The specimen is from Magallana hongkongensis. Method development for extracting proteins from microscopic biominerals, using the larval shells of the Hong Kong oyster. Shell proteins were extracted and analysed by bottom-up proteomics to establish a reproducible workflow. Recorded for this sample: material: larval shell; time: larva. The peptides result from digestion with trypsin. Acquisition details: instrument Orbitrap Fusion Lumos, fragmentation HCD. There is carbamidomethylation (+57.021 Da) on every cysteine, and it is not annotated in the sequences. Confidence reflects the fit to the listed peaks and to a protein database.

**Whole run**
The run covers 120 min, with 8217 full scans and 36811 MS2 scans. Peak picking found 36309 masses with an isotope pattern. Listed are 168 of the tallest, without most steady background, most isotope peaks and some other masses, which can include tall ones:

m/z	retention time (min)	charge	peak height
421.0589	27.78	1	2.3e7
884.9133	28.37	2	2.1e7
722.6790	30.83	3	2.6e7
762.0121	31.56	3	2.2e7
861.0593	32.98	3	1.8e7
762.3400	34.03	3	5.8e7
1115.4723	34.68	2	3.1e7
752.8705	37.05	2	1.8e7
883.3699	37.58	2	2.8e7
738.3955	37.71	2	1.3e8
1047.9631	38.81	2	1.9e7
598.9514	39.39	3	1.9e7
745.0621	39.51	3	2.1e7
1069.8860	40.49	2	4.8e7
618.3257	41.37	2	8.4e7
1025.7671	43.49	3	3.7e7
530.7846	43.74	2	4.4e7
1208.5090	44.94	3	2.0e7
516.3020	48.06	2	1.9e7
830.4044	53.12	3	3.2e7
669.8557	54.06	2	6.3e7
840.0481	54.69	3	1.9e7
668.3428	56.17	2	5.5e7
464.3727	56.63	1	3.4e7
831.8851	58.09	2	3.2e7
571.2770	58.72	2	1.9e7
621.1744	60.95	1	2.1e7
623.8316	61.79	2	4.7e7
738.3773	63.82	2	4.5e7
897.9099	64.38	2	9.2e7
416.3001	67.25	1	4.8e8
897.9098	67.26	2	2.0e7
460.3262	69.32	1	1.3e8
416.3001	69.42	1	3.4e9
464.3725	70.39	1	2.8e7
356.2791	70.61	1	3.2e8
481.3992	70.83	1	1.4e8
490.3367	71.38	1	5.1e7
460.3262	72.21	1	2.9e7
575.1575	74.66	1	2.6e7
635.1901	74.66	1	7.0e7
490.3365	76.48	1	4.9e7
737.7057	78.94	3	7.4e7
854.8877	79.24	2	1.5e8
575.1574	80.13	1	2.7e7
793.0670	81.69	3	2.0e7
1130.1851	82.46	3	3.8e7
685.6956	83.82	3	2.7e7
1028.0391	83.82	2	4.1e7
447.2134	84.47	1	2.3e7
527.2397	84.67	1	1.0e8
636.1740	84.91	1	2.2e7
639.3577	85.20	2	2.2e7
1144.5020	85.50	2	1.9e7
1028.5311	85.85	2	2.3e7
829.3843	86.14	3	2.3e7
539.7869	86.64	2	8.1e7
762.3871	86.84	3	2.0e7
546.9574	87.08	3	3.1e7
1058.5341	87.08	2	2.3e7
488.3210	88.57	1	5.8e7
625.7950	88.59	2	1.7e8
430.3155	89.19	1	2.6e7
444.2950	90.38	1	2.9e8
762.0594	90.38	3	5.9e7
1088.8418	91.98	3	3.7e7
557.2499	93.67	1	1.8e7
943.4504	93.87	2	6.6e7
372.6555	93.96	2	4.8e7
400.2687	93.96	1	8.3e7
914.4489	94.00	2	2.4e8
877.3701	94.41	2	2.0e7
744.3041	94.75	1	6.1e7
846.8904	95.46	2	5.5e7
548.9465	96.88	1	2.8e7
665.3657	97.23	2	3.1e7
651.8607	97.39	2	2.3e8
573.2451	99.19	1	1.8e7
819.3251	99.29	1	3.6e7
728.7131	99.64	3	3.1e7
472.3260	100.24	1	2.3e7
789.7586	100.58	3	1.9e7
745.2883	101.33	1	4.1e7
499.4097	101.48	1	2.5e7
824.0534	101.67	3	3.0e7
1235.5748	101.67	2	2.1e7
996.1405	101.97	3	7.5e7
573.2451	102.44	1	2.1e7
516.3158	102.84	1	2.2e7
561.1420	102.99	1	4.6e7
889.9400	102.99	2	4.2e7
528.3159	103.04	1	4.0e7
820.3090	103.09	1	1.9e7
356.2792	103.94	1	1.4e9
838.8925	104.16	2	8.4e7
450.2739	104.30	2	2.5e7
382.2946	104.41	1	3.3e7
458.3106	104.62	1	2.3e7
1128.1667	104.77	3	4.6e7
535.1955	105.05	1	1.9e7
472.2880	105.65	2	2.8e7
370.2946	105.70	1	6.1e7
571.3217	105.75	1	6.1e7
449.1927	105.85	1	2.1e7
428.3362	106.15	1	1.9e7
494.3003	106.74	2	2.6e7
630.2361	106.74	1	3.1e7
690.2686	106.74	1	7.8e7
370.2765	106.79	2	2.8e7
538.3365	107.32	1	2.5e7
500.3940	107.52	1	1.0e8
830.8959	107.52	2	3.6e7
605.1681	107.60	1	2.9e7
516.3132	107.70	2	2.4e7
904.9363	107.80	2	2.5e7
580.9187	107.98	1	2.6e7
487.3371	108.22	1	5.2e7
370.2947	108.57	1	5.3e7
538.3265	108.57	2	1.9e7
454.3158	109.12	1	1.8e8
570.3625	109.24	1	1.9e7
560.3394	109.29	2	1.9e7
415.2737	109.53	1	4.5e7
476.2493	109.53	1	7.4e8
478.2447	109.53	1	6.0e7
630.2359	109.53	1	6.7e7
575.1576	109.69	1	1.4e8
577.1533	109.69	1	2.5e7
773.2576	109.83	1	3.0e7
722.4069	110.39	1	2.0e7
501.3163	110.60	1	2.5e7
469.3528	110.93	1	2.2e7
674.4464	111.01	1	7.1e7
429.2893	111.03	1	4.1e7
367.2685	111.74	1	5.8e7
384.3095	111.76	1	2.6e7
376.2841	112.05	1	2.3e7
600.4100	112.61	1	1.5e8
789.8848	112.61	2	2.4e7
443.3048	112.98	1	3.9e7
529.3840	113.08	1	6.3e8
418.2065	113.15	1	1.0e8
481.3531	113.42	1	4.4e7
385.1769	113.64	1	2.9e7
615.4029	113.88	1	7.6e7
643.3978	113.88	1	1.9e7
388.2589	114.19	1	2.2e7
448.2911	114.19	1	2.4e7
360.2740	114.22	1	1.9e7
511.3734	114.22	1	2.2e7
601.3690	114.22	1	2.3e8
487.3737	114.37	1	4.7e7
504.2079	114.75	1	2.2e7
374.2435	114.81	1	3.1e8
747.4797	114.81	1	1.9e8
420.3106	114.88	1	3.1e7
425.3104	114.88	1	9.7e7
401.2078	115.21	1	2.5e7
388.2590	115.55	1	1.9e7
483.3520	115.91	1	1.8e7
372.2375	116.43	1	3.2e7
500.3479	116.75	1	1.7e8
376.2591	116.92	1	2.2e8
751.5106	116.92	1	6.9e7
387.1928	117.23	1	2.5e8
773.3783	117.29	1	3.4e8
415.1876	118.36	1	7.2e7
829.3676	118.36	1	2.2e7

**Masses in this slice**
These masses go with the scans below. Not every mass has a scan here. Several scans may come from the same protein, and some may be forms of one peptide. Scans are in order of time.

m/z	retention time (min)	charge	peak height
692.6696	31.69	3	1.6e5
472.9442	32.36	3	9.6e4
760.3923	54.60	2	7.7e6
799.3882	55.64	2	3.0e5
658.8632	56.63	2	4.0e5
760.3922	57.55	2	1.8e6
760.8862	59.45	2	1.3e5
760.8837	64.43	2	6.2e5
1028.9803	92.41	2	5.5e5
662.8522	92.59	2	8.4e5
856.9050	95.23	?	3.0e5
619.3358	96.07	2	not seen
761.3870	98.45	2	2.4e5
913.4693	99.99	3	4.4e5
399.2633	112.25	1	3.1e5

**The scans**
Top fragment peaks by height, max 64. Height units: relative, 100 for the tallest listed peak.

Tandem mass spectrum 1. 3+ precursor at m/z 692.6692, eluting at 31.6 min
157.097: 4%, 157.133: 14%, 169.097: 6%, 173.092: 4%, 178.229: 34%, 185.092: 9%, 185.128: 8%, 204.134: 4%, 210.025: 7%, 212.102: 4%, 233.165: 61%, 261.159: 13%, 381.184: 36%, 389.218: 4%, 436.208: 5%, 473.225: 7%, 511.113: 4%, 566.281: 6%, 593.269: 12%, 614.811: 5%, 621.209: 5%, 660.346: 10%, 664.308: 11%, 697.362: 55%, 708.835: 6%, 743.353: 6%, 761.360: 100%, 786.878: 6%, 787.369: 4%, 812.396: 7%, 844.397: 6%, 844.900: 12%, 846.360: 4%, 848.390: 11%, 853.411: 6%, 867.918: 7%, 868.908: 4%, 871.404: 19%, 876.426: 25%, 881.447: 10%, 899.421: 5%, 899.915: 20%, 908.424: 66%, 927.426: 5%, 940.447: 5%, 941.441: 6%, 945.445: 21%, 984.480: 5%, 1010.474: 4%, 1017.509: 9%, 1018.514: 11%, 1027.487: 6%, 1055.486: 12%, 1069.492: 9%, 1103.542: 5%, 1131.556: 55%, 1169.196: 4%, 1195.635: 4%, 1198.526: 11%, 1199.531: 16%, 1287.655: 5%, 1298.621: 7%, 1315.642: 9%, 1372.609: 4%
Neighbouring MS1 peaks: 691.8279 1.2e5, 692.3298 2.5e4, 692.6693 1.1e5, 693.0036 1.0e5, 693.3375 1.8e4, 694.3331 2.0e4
Proposed sequence: FIQDRPPYNPSPASSM(ox)PR
Est. probability: 99%
Competing matches: nothing close
Source protein: Uncharacterized protein (A0A8W8NCU7, Magallana gigas)
Fragment matches: y5 at 593.269, y6 +A at 664.308, y7 +P at 761.360, y7²⁺ at 381.184, y8 +S at 848.390, y9 +P at 945.445, y9²⁺ at 473.225, y13²⁺ at 708.835, y14²⁺ +R at 786.878, y15²⁺ +D at 844.397, y16²⁺ +Q at 908.424, b2 +FI at 261.159, b3 +Q at 389.218, b5 +DR at 660.346, b8 +PPY at 1017.509, b9 +N at 1131.556, b9²⁺ at 566.281, b10²⁺ +P at 614.811, b11 +S at 1315.642, y7-CH4SO at 697.362, y7-H2O at 743.353, y9-CH4SO at 881.447, y9-H2O at 927.426, y15-CH4SO²⁺ at 812.396, y16-CH4SO²⁺ at 876.426, y16-H2O²⁺ at 899.421, y16-NH3²⁺ at 899.915, b11-NH3 at 1298.621, a2 at 233.165, a11 at 1287.655, internal PS-CO at 157.097, internal PA at 169.097, internal PS at 185.092, internal NP at 212.102

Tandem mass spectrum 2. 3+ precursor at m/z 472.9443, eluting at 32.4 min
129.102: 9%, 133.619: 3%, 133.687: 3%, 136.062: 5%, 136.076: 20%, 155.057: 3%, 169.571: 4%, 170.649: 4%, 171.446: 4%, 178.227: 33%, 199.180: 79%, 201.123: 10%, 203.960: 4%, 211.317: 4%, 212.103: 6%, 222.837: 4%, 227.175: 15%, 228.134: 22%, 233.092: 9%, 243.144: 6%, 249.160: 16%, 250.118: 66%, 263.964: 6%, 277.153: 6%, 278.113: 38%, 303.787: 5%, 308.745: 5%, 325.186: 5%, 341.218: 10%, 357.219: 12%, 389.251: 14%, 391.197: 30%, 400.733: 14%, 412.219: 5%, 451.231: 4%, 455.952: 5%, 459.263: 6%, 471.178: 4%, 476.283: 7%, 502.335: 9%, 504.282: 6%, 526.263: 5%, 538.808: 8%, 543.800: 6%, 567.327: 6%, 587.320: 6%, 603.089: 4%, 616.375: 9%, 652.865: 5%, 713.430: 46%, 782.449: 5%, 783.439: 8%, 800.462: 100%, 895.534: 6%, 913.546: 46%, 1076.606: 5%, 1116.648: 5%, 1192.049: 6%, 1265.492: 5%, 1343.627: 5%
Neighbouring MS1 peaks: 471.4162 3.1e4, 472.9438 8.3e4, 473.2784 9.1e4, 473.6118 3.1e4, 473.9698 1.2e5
Proposed sequence: IINYISPNINKK
Est. probability: 99%
Competing matches: nothing close
Source protein: BPTI/Kunitz inhibitor domain-containing protein (A0A8W8I3I8, Magallana gigas)
Fragment matches: y3 +NKK at 389.251, y4 +I at 502.335, y5 +N at 616.375, y6 +P at 713.430, y6²⁺ at 357.219, y7 +S at 800.462, y7²⁺ at 400.733, y8 +I at 913.546, y9 +Y at 1076.606, y9²⁺ at 538.808, b2 +II at 227.175, b3 +N at 341.218, b4 +Y at 504.282, y1-H2O at 129.102, y7-H2O at 782.449, y8-H2O at 895.534, y10-NH3²⁺ at 587.320, b7-H2O at 783.439, a2 at 199.180, a4 at 476.283, internal IS at 201.123, internal PN at 212.103, internal IN at 228.134, internal NK at 243.144, internal YI-CO at 249.160, internal NY-CO at 250.118, internal YI at 277.153, internal NY at 278.113, internal PNI at 325.186, internal INY at 391.197, internal ISPN at 412.219, internal PNINK at 567.327, imm Y at 136.076

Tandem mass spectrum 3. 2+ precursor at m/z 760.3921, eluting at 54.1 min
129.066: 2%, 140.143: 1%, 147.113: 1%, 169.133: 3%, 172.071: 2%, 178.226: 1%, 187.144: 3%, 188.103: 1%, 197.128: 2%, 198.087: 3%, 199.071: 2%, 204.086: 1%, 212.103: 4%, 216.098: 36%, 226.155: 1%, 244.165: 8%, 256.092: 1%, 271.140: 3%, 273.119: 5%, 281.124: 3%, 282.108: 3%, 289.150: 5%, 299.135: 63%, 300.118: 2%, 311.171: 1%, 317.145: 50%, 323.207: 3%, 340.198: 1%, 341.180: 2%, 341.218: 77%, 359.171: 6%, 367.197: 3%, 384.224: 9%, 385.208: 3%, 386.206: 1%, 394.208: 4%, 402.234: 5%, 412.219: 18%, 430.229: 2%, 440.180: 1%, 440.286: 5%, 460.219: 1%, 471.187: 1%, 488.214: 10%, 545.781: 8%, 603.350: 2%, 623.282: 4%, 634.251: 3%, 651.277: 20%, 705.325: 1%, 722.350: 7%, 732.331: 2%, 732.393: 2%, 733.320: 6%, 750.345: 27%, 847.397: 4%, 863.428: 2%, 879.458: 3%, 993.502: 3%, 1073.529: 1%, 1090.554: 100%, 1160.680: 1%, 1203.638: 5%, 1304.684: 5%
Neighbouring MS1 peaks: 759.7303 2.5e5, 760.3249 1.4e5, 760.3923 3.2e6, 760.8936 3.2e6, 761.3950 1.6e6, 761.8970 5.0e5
Proposed sequence: TNTIPNFEYVPPK
Est. probability: 99%
Competing matches: nothing close
Source protein: Zonadhesin (CGI_10009870, K1PRI5, Magallana gigas)
Fragment matches: y1 +K at 147.113, y2 +P at 244.165, y3 +P at 341.218, y4 +V at 440.286, y5 +Y at 603.350, y6 +E at 732.393, y7 +F at 879.458, y8 +N at 993.502, y9 +P at 1090.554, y9²⁺ at 545.781, y10 +I at 1203.638, y11 +T at 1304.684, b2 +TN at 216.098, b3 +T at 317.145, b4 +I at 430.229, y2-H2O at 226.155, y3-H2O at 323.207, y9-NH3 at 1073.529, b2-H2O at 198.087, b2-NH3 at 199.071, b3-H2O at 299.135, b3-NH3 at 300.118, b4-H2O at 412.219, a2 at 188.103, a3 at 289.150, a4 at 402.234, internal VP-CO at 169.133, internal VP at 197.128, internal PN at 212.103, internal PNF at 359.171, internal FEY at 440.180, internal PNFE at 488.214, internal PNFEY at 651.277, internal PNFEYV at 750.345

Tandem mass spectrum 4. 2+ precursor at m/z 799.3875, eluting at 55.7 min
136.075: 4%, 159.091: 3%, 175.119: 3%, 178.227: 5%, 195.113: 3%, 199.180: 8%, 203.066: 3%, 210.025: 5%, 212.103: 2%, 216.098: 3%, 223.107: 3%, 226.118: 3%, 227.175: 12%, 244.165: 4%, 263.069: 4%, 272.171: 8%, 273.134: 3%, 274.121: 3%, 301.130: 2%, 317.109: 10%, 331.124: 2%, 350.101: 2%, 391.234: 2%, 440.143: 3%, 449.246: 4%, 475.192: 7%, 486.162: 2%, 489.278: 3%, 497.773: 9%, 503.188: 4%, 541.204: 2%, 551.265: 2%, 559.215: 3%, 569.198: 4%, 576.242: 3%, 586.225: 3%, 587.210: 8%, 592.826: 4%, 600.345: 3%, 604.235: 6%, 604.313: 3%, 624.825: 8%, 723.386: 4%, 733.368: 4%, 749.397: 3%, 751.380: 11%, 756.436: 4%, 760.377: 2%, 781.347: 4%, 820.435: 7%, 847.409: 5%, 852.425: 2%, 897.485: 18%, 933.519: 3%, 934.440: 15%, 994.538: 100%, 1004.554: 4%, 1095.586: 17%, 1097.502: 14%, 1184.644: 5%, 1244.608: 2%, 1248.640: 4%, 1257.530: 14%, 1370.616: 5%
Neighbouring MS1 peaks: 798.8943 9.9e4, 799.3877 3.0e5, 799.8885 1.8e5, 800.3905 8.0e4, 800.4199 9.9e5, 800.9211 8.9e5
Proposed sequence: SDNWTPPPVCSLPK
Est. probability: 99%
Competing matches: nothing close
Source protein: BPTI/Kunitz inhibitor domain-containing protein (A0A8W8I3I8, Magallana gigas)
Fragment matches: y2 +PK at 244.165, y5 +CSL at 604.313, y8 +PPV at 897.485, y8²⁺ at 449.246, y9 +P at 994.538, y9²⁺ at 497.773, y10 +T at 1095.586, b2 +SD at 203.066, b3 +N at 317.109, b4 +W at 503.188, b5 +T at 604.235, b4-NH3 at 486.162, b5-H2O at 586.225, b5-NH3 at 587.210, a4 at 475.192, a5 at 576.242, internal PP at 195.113, internal NW-CO at 273.134, internal NW at 301.130, internal PPPV at 391.234, internal PPPVC at 551.265, imm W at 159.091

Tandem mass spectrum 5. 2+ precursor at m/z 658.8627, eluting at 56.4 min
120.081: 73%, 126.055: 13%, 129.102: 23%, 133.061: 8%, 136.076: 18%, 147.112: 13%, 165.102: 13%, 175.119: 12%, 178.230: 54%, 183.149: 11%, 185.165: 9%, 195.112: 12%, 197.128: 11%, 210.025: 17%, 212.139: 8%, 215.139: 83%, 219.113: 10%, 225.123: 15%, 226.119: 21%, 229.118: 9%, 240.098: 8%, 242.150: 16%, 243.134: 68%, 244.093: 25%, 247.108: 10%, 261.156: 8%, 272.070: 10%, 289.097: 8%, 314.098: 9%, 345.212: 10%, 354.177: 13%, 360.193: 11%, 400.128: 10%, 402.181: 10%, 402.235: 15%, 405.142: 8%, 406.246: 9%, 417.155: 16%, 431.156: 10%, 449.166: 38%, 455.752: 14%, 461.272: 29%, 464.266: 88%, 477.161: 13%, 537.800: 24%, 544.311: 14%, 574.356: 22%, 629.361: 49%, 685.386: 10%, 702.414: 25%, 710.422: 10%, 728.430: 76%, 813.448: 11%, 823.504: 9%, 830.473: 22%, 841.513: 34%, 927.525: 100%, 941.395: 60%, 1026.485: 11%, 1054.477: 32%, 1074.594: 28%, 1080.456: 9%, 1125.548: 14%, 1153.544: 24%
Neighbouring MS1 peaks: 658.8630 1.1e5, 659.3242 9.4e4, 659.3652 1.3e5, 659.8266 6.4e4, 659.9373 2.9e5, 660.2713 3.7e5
Proposed sequence: EIFPQQLGGSLK
Est. probability: 99%
Competing matches: nothing close
Source protein: BPTI/Kunitz inhibitor domain-containing protein (A0A8W8I3I8, Magallana gigas)
Fragment matches: y1 +K at 147.112, y5 at 461.272, y6 +L at 574.356, y7 +Q at 702.414, y8 +Q at 830.473, y9 +P at 927.525, y9²⁺ at 464.266, y10 +F at 1074.594, y10²⁺ at 537.800, b2 +EI at 243.134, y1-H2O at 129.102, y7-NH3 at 685.386, y8-NH3 at 813.448, y9-NH3²⁺ at 455.752, b2-H2O at 225.123, a2 at 215.139, internal PQ at 226.119, internal QL at 242.150, internal PQQ at 354.177, imm F at 120.081

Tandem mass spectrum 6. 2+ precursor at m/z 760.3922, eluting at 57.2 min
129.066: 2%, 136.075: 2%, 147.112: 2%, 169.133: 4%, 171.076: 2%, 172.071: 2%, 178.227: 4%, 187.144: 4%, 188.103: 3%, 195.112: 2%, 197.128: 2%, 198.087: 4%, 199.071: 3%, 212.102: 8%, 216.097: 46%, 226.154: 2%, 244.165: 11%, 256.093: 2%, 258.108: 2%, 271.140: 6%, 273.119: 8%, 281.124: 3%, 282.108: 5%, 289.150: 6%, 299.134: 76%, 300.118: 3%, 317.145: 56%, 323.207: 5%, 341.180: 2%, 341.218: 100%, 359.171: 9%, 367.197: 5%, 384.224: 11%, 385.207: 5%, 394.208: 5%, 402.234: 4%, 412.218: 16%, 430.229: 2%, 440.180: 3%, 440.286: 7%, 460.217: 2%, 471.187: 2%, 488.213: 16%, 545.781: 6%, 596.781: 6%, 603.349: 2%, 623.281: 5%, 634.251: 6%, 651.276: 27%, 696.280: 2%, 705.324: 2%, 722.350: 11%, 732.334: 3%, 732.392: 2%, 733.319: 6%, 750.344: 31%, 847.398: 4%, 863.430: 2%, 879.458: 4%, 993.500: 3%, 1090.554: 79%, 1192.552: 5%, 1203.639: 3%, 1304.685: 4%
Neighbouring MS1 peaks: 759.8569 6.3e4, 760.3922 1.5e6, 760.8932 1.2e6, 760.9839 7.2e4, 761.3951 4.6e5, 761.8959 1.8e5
Same precursor as scan 3, but 3 min later. The peaks in common include that scan's y5, y6, y7, y8, y9, y9²⁺, y10 and y11.
Proposed sequence: TNTIPNFEYVPPK
Est. probability: 99%
Competing matches: nothing close
Source protein: Zonadhesin (CGI_10009870, K1PRI5, Magallana gigas)
Fragment matches: y1 +K at 147.112, y2 +P at 244.165, y3 +P at 341.218, y4 +V at 440.286, y5 +Y at 603.349, y6 +E at 732.392, y7 +F at 879.458, y8 +N at 993.500, y9 +P at 1090.554, y9²⁺ at 545.781, y10 +I at 1203.639, y11 +T at 1304.685, b2 +TN at 216.097, b3 +T at 317.145, b4 +I at 430.229, y2-H2O at 226.154, y3-H2O at 323.207, b2-H2O at 198.087, b2-NH3 at 199.071, b3-H2O at 299.134, b3-NH3 at 300.118, b4-H2O at 412.218, a2 at 188.103, a3 at 289.150, a4 at 402.234, internal VP-CO at 169.133, internal PP at 195.112, internal VP at 197.128, internal PN at 212.102, internal PNF at 359.171, internal FEY at 440.180, internal PNFE at 488.213, internal PNFEY at 651.276, internal PNFEYV at 750.344, imm Y at 136.075

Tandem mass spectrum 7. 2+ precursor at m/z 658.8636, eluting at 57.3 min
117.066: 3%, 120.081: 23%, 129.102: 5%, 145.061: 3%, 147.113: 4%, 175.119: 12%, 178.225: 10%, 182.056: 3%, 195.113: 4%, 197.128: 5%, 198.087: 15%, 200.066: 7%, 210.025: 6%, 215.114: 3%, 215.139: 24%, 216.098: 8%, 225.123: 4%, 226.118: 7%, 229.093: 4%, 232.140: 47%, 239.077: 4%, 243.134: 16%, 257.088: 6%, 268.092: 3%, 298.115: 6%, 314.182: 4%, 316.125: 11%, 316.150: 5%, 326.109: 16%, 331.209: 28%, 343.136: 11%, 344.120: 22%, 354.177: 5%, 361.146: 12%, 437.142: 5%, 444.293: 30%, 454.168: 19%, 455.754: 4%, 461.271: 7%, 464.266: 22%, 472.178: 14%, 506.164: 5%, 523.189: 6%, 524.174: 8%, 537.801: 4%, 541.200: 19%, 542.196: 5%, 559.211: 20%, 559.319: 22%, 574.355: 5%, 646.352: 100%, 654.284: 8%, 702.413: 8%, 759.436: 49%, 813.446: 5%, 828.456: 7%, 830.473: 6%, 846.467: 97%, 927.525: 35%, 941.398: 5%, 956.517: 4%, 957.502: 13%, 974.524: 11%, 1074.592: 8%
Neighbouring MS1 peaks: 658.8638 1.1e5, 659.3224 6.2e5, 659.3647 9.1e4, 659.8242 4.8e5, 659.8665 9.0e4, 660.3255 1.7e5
Same precursor as scan 5. Recurring here: scan 5's y5, y6, y7, y8, y9, y9²⁺, y10 and y10²⁺.
Proposed sequence: EIFPQQLGGSLK
Est. probability: 99%
Competing matches: nothing close
Source protein: BPTI/Kunitz inhibitor domain-containing protein (A0A8W8I3I8, Magallana gigas)
Fragment matches: y1 +K at 147.113, y5 at 461.271, y6 +L at 574.355, y7 +Q at 702.413, y8 +Q at 830.473, y9 +P at 927.525, y9²⁺ at 464.266, y10 +F at 1074.592, y10²⁺ at 537.801, b2 +EI at 243.134, y1-H2O at 129.102, y8-NH3 at 813.446, y9-NH3²⁺ at 455.754, b2-H2O at 225.123, a2 at 215.139, imm F at 120.081

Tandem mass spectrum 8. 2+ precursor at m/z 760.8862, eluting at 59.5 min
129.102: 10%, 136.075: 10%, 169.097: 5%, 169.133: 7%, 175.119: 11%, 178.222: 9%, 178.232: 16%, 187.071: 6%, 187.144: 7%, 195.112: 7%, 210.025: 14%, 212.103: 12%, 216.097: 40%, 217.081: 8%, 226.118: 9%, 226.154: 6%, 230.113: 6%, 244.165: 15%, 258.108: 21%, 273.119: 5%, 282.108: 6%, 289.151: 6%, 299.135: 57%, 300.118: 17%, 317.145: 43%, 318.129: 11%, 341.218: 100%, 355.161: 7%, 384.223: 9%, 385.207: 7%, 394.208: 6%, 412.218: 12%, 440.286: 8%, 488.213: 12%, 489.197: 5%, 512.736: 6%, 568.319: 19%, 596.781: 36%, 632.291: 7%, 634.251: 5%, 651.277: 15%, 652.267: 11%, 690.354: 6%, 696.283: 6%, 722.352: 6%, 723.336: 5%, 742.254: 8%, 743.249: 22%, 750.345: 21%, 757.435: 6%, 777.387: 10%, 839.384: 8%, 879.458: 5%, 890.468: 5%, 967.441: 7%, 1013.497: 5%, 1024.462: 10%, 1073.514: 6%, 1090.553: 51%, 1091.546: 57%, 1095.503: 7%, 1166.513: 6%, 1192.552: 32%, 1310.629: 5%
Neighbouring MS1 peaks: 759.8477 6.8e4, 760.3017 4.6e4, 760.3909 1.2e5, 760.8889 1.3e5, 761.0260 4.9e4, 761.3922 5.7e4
Against scan 6, the neutral mass is about 0.99 Da heavier. The peaks in common include that scan's b2, b3, y2, y3, y4 and y7. Moved by the same mass: scan 6's y9 to 1091.546.
Proposed sequence: TNTIPN(deam)FEYVPPK
Est. probability: 90%
Competing matches: TNTIPNFEYVPPK isolated at M+1 5%
The 1 Da shift has two readings: isotope or deamidation.
Source protein: Zonadhesin (CGI_10009870, K1PRI5, Magallana gigas)
Fragment matches under the best match: y2 +PK at 244.165, y3 +P at 341.218, y4 +V at 440.286, y7 +FEY at 879.458, y9 +PN(deam) at 1091.546, b2 +TN at 216.097, b3 +T at 317.145, y1-H2O at 129.102, y2-H2O at 226.154, b3-H2O at 299.135, b3-NH3 at 300.118, b4-H2O at 412.218, a3 at 289.151, internal PP at 195.112, internal PN(deam)FE at 489.197, imm Y at 136.075

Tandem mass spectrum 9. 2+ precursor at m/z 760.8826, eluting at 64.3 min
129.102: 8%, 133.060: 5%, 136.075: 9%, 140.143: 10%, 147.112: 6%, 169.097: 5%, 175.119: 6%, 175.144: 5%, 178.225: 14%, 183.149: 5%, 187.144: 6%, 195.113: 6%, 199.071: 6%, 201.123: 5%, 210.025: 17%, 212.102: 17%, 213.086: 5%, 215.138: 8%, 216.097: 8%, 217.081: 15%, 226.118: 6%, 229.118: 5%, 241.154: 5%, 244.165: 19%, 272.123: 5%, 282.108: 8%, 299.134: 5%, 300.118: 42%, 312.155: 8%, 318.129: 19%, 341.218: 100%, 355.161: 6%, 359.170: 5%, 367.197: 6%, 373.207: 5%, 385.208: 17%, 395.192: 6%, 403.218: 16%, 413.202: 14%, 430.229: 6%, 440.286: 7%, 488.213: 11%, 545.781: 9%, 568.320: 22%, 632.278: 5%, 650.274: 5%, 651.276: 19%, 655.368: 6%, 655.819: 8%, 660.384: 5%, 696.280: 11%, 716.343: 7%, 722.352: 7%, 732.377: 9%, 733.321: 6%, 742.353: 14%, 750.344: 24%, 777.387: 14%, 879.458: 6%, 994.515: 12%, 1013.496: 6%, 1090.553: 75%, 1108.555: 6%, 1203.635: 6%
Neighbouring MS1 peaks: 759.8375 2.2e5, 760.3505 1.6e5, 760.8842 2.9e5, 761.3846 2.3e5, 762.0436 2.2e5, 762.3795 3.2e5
The same precursor as scan 8, but 5 min later. A modification may sit on another residue here, which would move the fragments between the two sites. The peaks in common include that scan's y2, y3, y4 and y7.
Proposed sequence: TN(deam)TIPNFEYVPPK
Est. probability: 98%
Competing matches: nothing close
Source protein: Zonadhesin (CGI_10009870, K1PRI5, Magallana gigas)
Fragment matches: y1 +K at 147.112, y2 +P at 244.165, y3 +P at 341.218, y4 +V at 440.286, y7 +FEY at 879.458, y9 +PN at 1090.553, y9²⁺ at 545.781, y10 +I at 1203.635, b2 +TN(deam) at 217.081, b3 +T at 318.129, y1-H2O at 129.102, b2-H2O at 199.071, b3-H2O at 300.118, b4-H2O at 413.202, internal TI-CO at 187.144, internal PP at 195.113, internal PN at 212.102, internal TI at 215.138, internal PNF at 359.170, internal PNFE at 488.213, internal PNFEY at 651.276, internal PNFEYV at 750.344, imm Y at 136.075

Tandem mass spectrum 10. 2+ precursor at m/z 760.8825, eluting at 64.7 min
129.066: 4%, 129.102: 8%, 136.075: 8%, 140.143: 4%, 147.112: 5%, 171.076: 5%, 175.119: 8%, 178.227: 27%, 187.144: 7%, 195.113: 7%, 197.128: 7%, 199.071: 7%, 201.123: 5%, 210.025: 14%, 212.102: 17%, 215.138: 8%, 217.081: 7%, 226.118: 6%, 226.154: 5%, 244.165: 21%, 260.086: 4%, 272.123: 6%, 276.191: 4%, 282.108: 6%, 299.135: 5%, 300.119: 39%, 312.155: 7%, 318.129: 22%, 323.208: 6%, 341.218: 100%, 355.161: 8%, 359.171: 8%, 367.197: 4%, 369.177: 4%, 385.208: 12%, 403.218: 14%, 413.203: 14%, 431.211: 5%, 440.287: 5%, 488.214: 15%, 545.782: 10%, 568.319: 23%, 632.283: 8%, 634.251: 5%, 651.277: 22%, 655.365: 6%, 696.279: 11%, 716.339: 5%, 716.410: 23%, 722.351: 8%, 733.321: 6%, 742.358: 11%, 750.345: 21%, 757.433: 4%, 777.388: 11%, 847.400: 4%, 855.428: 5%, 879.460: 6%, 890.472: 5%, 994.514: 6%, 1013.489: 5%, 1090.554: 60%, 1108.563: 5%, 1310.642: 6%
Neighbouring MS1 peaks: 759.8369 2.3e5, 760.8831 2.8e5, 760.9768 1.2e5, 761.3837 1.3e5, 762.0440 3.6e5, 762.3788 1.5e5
Same precursor as scan 9 and at about the same time. Recurring here: scan 9's b3, y1, y2, y3, y4, y7, y9 and y9²⁺.
Proposed sequence: TN(deam)TIPNFEYVPPK
Est. probability: 98%
Competing matches: nothing close
Source protein: Zonadhesin (CGI_10009870, K1PRI5, Magallana gigas)
Fragment matches: y1 +K at 147.112, y2 +P at 244.165, y3 +P at 341.218, y4 +V at 440.287, y7 +FEY at 879.460, y9 +PN at 1090.554, y9²⁺ at 545.782, b2 +TN(deam) at 217.081, b3 +T at 318.129, b4 +I at 431.211, y1-H2O at 129.102, y2-H2O at 226.154, y3-H2O at 323.208, b2-H2O at 199.071, b3-H2O at 300.119, b4-H2O at 413.203, a4 at 403.218, internal TI-CO at 187.144, internal PP at 195.113, internal VP at 197.128, internal PN at 212.102, internal TI at 215.138, internal PNF at 359.171, internal PNFE at 488.214, internal PNFEY at 651.277, internal PNFEYV at 750.345, imm Y at 136.075

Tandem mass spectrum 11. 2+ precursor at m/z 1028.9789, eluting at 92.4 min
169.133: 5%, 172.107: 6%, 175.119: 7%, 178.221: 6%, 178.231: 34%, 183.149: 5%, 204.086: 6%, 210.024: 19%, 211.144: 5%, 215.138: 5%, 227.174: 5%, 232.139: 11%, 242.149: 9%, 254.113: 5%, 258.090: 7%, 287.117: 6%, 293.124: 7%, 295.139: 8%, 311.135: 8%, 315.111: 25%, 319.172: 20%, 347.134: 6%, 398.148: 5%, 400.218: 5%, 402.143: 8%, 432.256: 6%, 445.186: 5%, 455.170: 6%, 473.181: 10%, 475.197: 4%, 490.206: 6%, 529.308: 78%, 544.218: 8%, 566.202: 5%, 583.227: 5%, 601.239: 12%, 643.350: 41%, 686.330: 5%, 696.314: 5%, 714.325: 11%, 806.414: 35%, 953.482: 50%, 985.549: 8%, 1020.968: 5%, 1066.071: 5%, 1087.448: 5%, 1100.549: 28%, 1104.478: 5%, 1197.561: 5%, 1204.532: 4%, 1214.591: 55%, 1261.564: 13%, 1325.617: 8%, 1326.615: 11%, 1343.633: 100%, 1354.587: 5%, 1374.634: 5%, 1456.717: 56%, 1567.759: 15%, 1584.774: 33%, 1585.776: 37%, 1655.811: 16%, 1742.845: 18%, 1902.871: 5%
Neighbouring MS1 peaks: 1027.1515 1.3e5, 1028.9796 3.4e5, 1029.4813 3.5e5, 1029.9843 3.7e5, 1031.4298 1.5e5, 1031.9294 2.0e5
Proposed sequence: GPCSAQIENFFYNPISGR
Est. probability: 99%
Competing matches: nothing close
Source protein: BPTI/Kunitz inhibitor domain-containing protein (A0A8W8I3I8, Magallana gigas)
Fragment matches: y1 +R at 175.119, y2 +G at 232.139, y3 +S at 319.172, y4 +I at 432.256, y5 +P at 529.308, y6 +N at 643.350, y7 +Y at 806.414, y8 +F at 953.482, y9 +F at 1100.549, y10 +N at 1214.591, y11 +E at 1343.633, y12 +I at 1456.717, y13 +Q at 1584.774, y14 +A at 1655.811, y15 +S at 1742.845, y16 +C at 1902.871, b3 +GPC at 315.111, b4 +S at 402.143, b5 +A at 473.181, b6 +Q at 601.239, b7 +I at 714.325, b10 +ENF at 1104.478, y10-NH3 at 1197.561, y11-H2O at 1325.617, y11-NH3 at 1326.615, y13-NH3 at 1567.759, b5-H2O at 455.170, b6-H2O at 583.227, b7-H2O at 696.314, b10-NH3 at 1087.448, a3 at 287.117, a5 at 445.186, a7 at 686.330, internal PI-CO at 183.149, internal PI at 211.144, internal QI at 242.149, internal PC at 258.090, internal SAQI at 400.218, internal PCSAQ at 544.218, y13 M+1 at 1585.776

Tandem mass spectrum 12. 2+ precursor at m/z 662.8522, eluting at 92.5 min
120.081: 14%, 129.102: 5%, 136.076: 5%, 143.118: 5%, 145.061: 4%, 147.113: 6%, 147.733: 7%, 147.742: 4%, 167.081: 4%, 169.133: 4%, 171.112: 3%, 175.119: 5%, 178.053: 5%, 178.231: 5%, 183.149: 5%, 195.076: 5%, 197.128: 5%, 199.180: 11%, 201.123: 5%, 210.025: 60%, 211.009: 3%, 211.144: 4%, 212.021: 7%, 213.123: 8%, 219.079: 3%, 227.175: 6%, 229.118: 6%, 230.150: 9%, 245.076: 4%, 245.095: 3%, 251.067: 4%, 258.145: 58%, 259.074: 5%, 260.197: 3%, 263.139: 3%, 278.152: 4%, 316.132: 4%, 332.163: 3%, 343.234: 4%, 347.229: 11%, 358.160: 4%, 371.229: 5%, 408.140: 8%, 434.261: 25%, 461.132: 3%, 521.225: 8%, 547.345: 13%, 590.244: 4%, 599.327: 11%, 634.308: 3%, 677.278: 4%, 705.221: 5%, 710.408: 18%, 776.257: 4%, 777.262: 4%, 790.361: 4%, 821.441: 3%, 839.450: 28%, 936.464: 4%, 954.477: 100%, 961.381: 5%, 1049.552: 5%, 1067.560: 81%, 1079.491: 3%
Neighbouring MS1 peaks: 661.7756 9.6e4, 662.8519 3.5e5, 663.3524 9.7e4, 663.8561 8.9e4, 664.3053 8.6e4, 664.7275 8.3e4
Proposed sequence: SGIIDEYLSSLK
Est. probability: 99%
Competing matches: nothing close
Source protein: Zonadhesin (CGI_10009870, K1PRI5, Magallana gigas)
Fragment matches: y1 +K at 147.113, y2 +L at 260.197, y3 +S at 347.229, y4 +S at 434.261, y5 +L at 547.345, y6 +Y at 710.408, y7 +E at 839.450, y8 +D at 954.477, y9 +I at 1067.560, b2 +SG at 145.061, b3 +I at 258.145, b4 +I at 371.229, y1-H2O at 129.102, y7-H2O at 821.441, y8-H2O at 936.464, y9-H2O at 1049.552, a3 at 230.150, a4 at 343.234, internal GI-CO at 143.118, internal GI at 171.112, internal II-CO at 199.180, internal LS at 201.123, internal II at 227.175, internal ID at 229.118, internal DE at 245.076, internal IDE at 358.160, internal DEY at 408.140, internal IDEY at 521.225, imm Y at 136.076

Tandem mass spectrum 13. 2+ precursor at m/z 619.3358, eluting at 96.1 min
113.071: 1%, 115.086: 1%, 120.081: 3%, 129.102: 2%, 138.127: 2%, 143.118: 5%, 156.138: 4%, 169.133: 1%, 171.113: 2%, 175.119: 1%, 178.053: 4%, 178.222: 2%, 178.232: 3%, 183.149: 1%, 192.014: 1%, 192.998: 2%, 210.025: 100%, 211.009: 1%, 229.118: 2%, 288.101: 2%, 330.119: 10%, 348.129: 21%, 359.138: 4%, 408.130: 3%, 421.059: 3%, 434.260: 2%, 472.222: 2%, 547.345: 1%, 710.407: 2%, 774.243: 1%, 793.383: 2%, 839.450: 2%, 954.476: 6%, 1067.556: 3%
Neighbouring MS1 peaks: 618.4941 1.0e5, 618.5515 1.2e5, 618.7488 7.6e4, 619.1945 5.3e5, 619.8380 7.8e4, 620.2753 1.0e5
Against scan 12, the neutral mass is about 87.03 Da lighter. The peaks in common include that scan's y4, y5, y6, y7, y8 and y9. Shifted by that mass: that scan's b3 to 171.113 (b2 here).
Proposed sequence: GIIDEYLSSLK
Est. probability: 90%
Competing matches: nothing close
Source protein: Zonadhesin (CGI_10009870, K1PRI5, Magallana gigas)
Fragment matches: y4 at 434.260, y5 +L at 547.345, y6 +Y at 710.407, y7 +E at 839.450, y8 +D at 954.476, y9 +I at 1067.556, b2 +GI at 171.113, y1-H2O at 129.102, a2 at 143.118

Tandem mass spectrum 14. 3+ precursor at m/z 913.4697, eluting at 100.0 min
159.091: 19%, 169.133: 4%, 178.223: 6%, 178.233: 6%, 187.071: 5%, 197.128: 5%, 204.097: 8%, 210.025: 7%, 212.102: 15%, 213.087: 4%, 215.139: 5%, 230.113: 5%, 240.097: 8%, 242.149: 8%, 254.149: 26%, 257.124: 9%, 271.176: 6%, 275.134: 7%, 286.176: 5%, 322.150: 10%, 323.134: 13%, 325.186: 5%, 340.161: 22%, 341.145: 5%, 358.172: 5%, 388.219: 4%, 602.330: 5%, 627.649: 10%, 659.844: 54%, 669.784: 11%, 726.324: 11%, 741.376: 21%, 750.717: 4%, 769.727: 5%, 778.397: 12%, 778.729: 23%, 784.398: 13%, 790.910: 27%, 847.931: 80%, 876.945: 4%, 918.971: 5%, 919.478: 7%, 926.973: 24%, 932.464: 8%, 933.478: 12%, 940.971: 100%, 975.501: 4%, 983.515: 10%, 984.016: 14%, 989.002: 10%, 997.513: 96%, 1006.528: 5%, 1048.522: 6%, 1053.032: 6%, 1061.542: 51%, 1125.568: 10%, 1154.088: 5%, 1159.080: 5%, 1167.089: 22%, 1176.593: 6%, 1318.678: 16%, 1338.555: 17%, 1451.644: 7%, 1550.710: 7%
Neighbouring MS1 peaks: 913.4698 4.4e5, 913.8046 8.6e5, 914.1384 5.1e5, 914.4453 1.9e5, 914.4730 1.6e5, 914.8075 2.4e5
Proposed sequence: unassigned

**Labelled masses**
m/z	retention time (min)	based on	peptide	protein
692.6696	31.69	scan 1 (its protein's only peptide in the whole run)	FIQDRPPYNPSPASSM(ox)PR	Uncharacterized protein (A0A8W8NCU7) (rests on one peptide)
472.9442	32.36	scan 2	IINYISPNINKK	BPTI/Kunitz inhibitor domain-containing protein (A0A8W8I3I8)
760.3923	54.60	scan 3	TNTIPNFEYVPPK	Zonadhesin (K1PRI5)
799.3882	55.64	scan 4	SDNWTPPPVCSLPK	BPTI/Kunitz inhibitor domain-containing protein (A0A8W8I3I8)
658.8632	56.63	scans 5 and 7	EIFPQQLGGSLK	BPTI/Kunitz inhibitor domain-containing protein (A0A8W8I3I8)
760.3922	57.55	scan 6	TNTIPNFEYVPPK	Zonadhesin (K1PRI5)
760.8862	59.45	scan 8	TNTIPN(deam)FEYVPPK	Zonadhesin (K1PRI5)
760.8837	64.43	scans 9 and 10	TN(deam)TIPNFEYVPPK	Zonadhesin (K1PRI5)
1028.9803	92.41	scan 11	GPCSAQIENFFYNPISGR	BPTI/Kunitz inhibitor domain-containing protein (A0A8W8I3I8)
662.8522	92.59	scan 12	SGIIDEYLSSLK	Zonadhesin (K1PRI5)
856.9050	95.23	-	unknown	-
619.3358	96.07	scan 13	GIIDEYLSSLK	Zonadhesin (K1PRI5)
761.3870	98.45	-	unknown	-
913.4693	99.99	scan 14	unknown	-
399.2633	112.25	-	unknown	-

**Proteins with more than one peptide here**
- Scans 2, 4, 5, 7 and 11: 4 peptides of BPTI/Kunitz inhibitor domain-containing protein (A0A8W8I3I8, Magallana gigas). These scans cover residues 39-52, 55-72, 213-224 and 238-249 of its 516 residues.
- Scans 3, 6, 8, 9, 10, 12 and 13: 3 peptides of Zonadhesin (CGI_10009870, K1PRI5, Magallana gigas). These scans cover residues 325-336 and 472-484 of its 495 residues.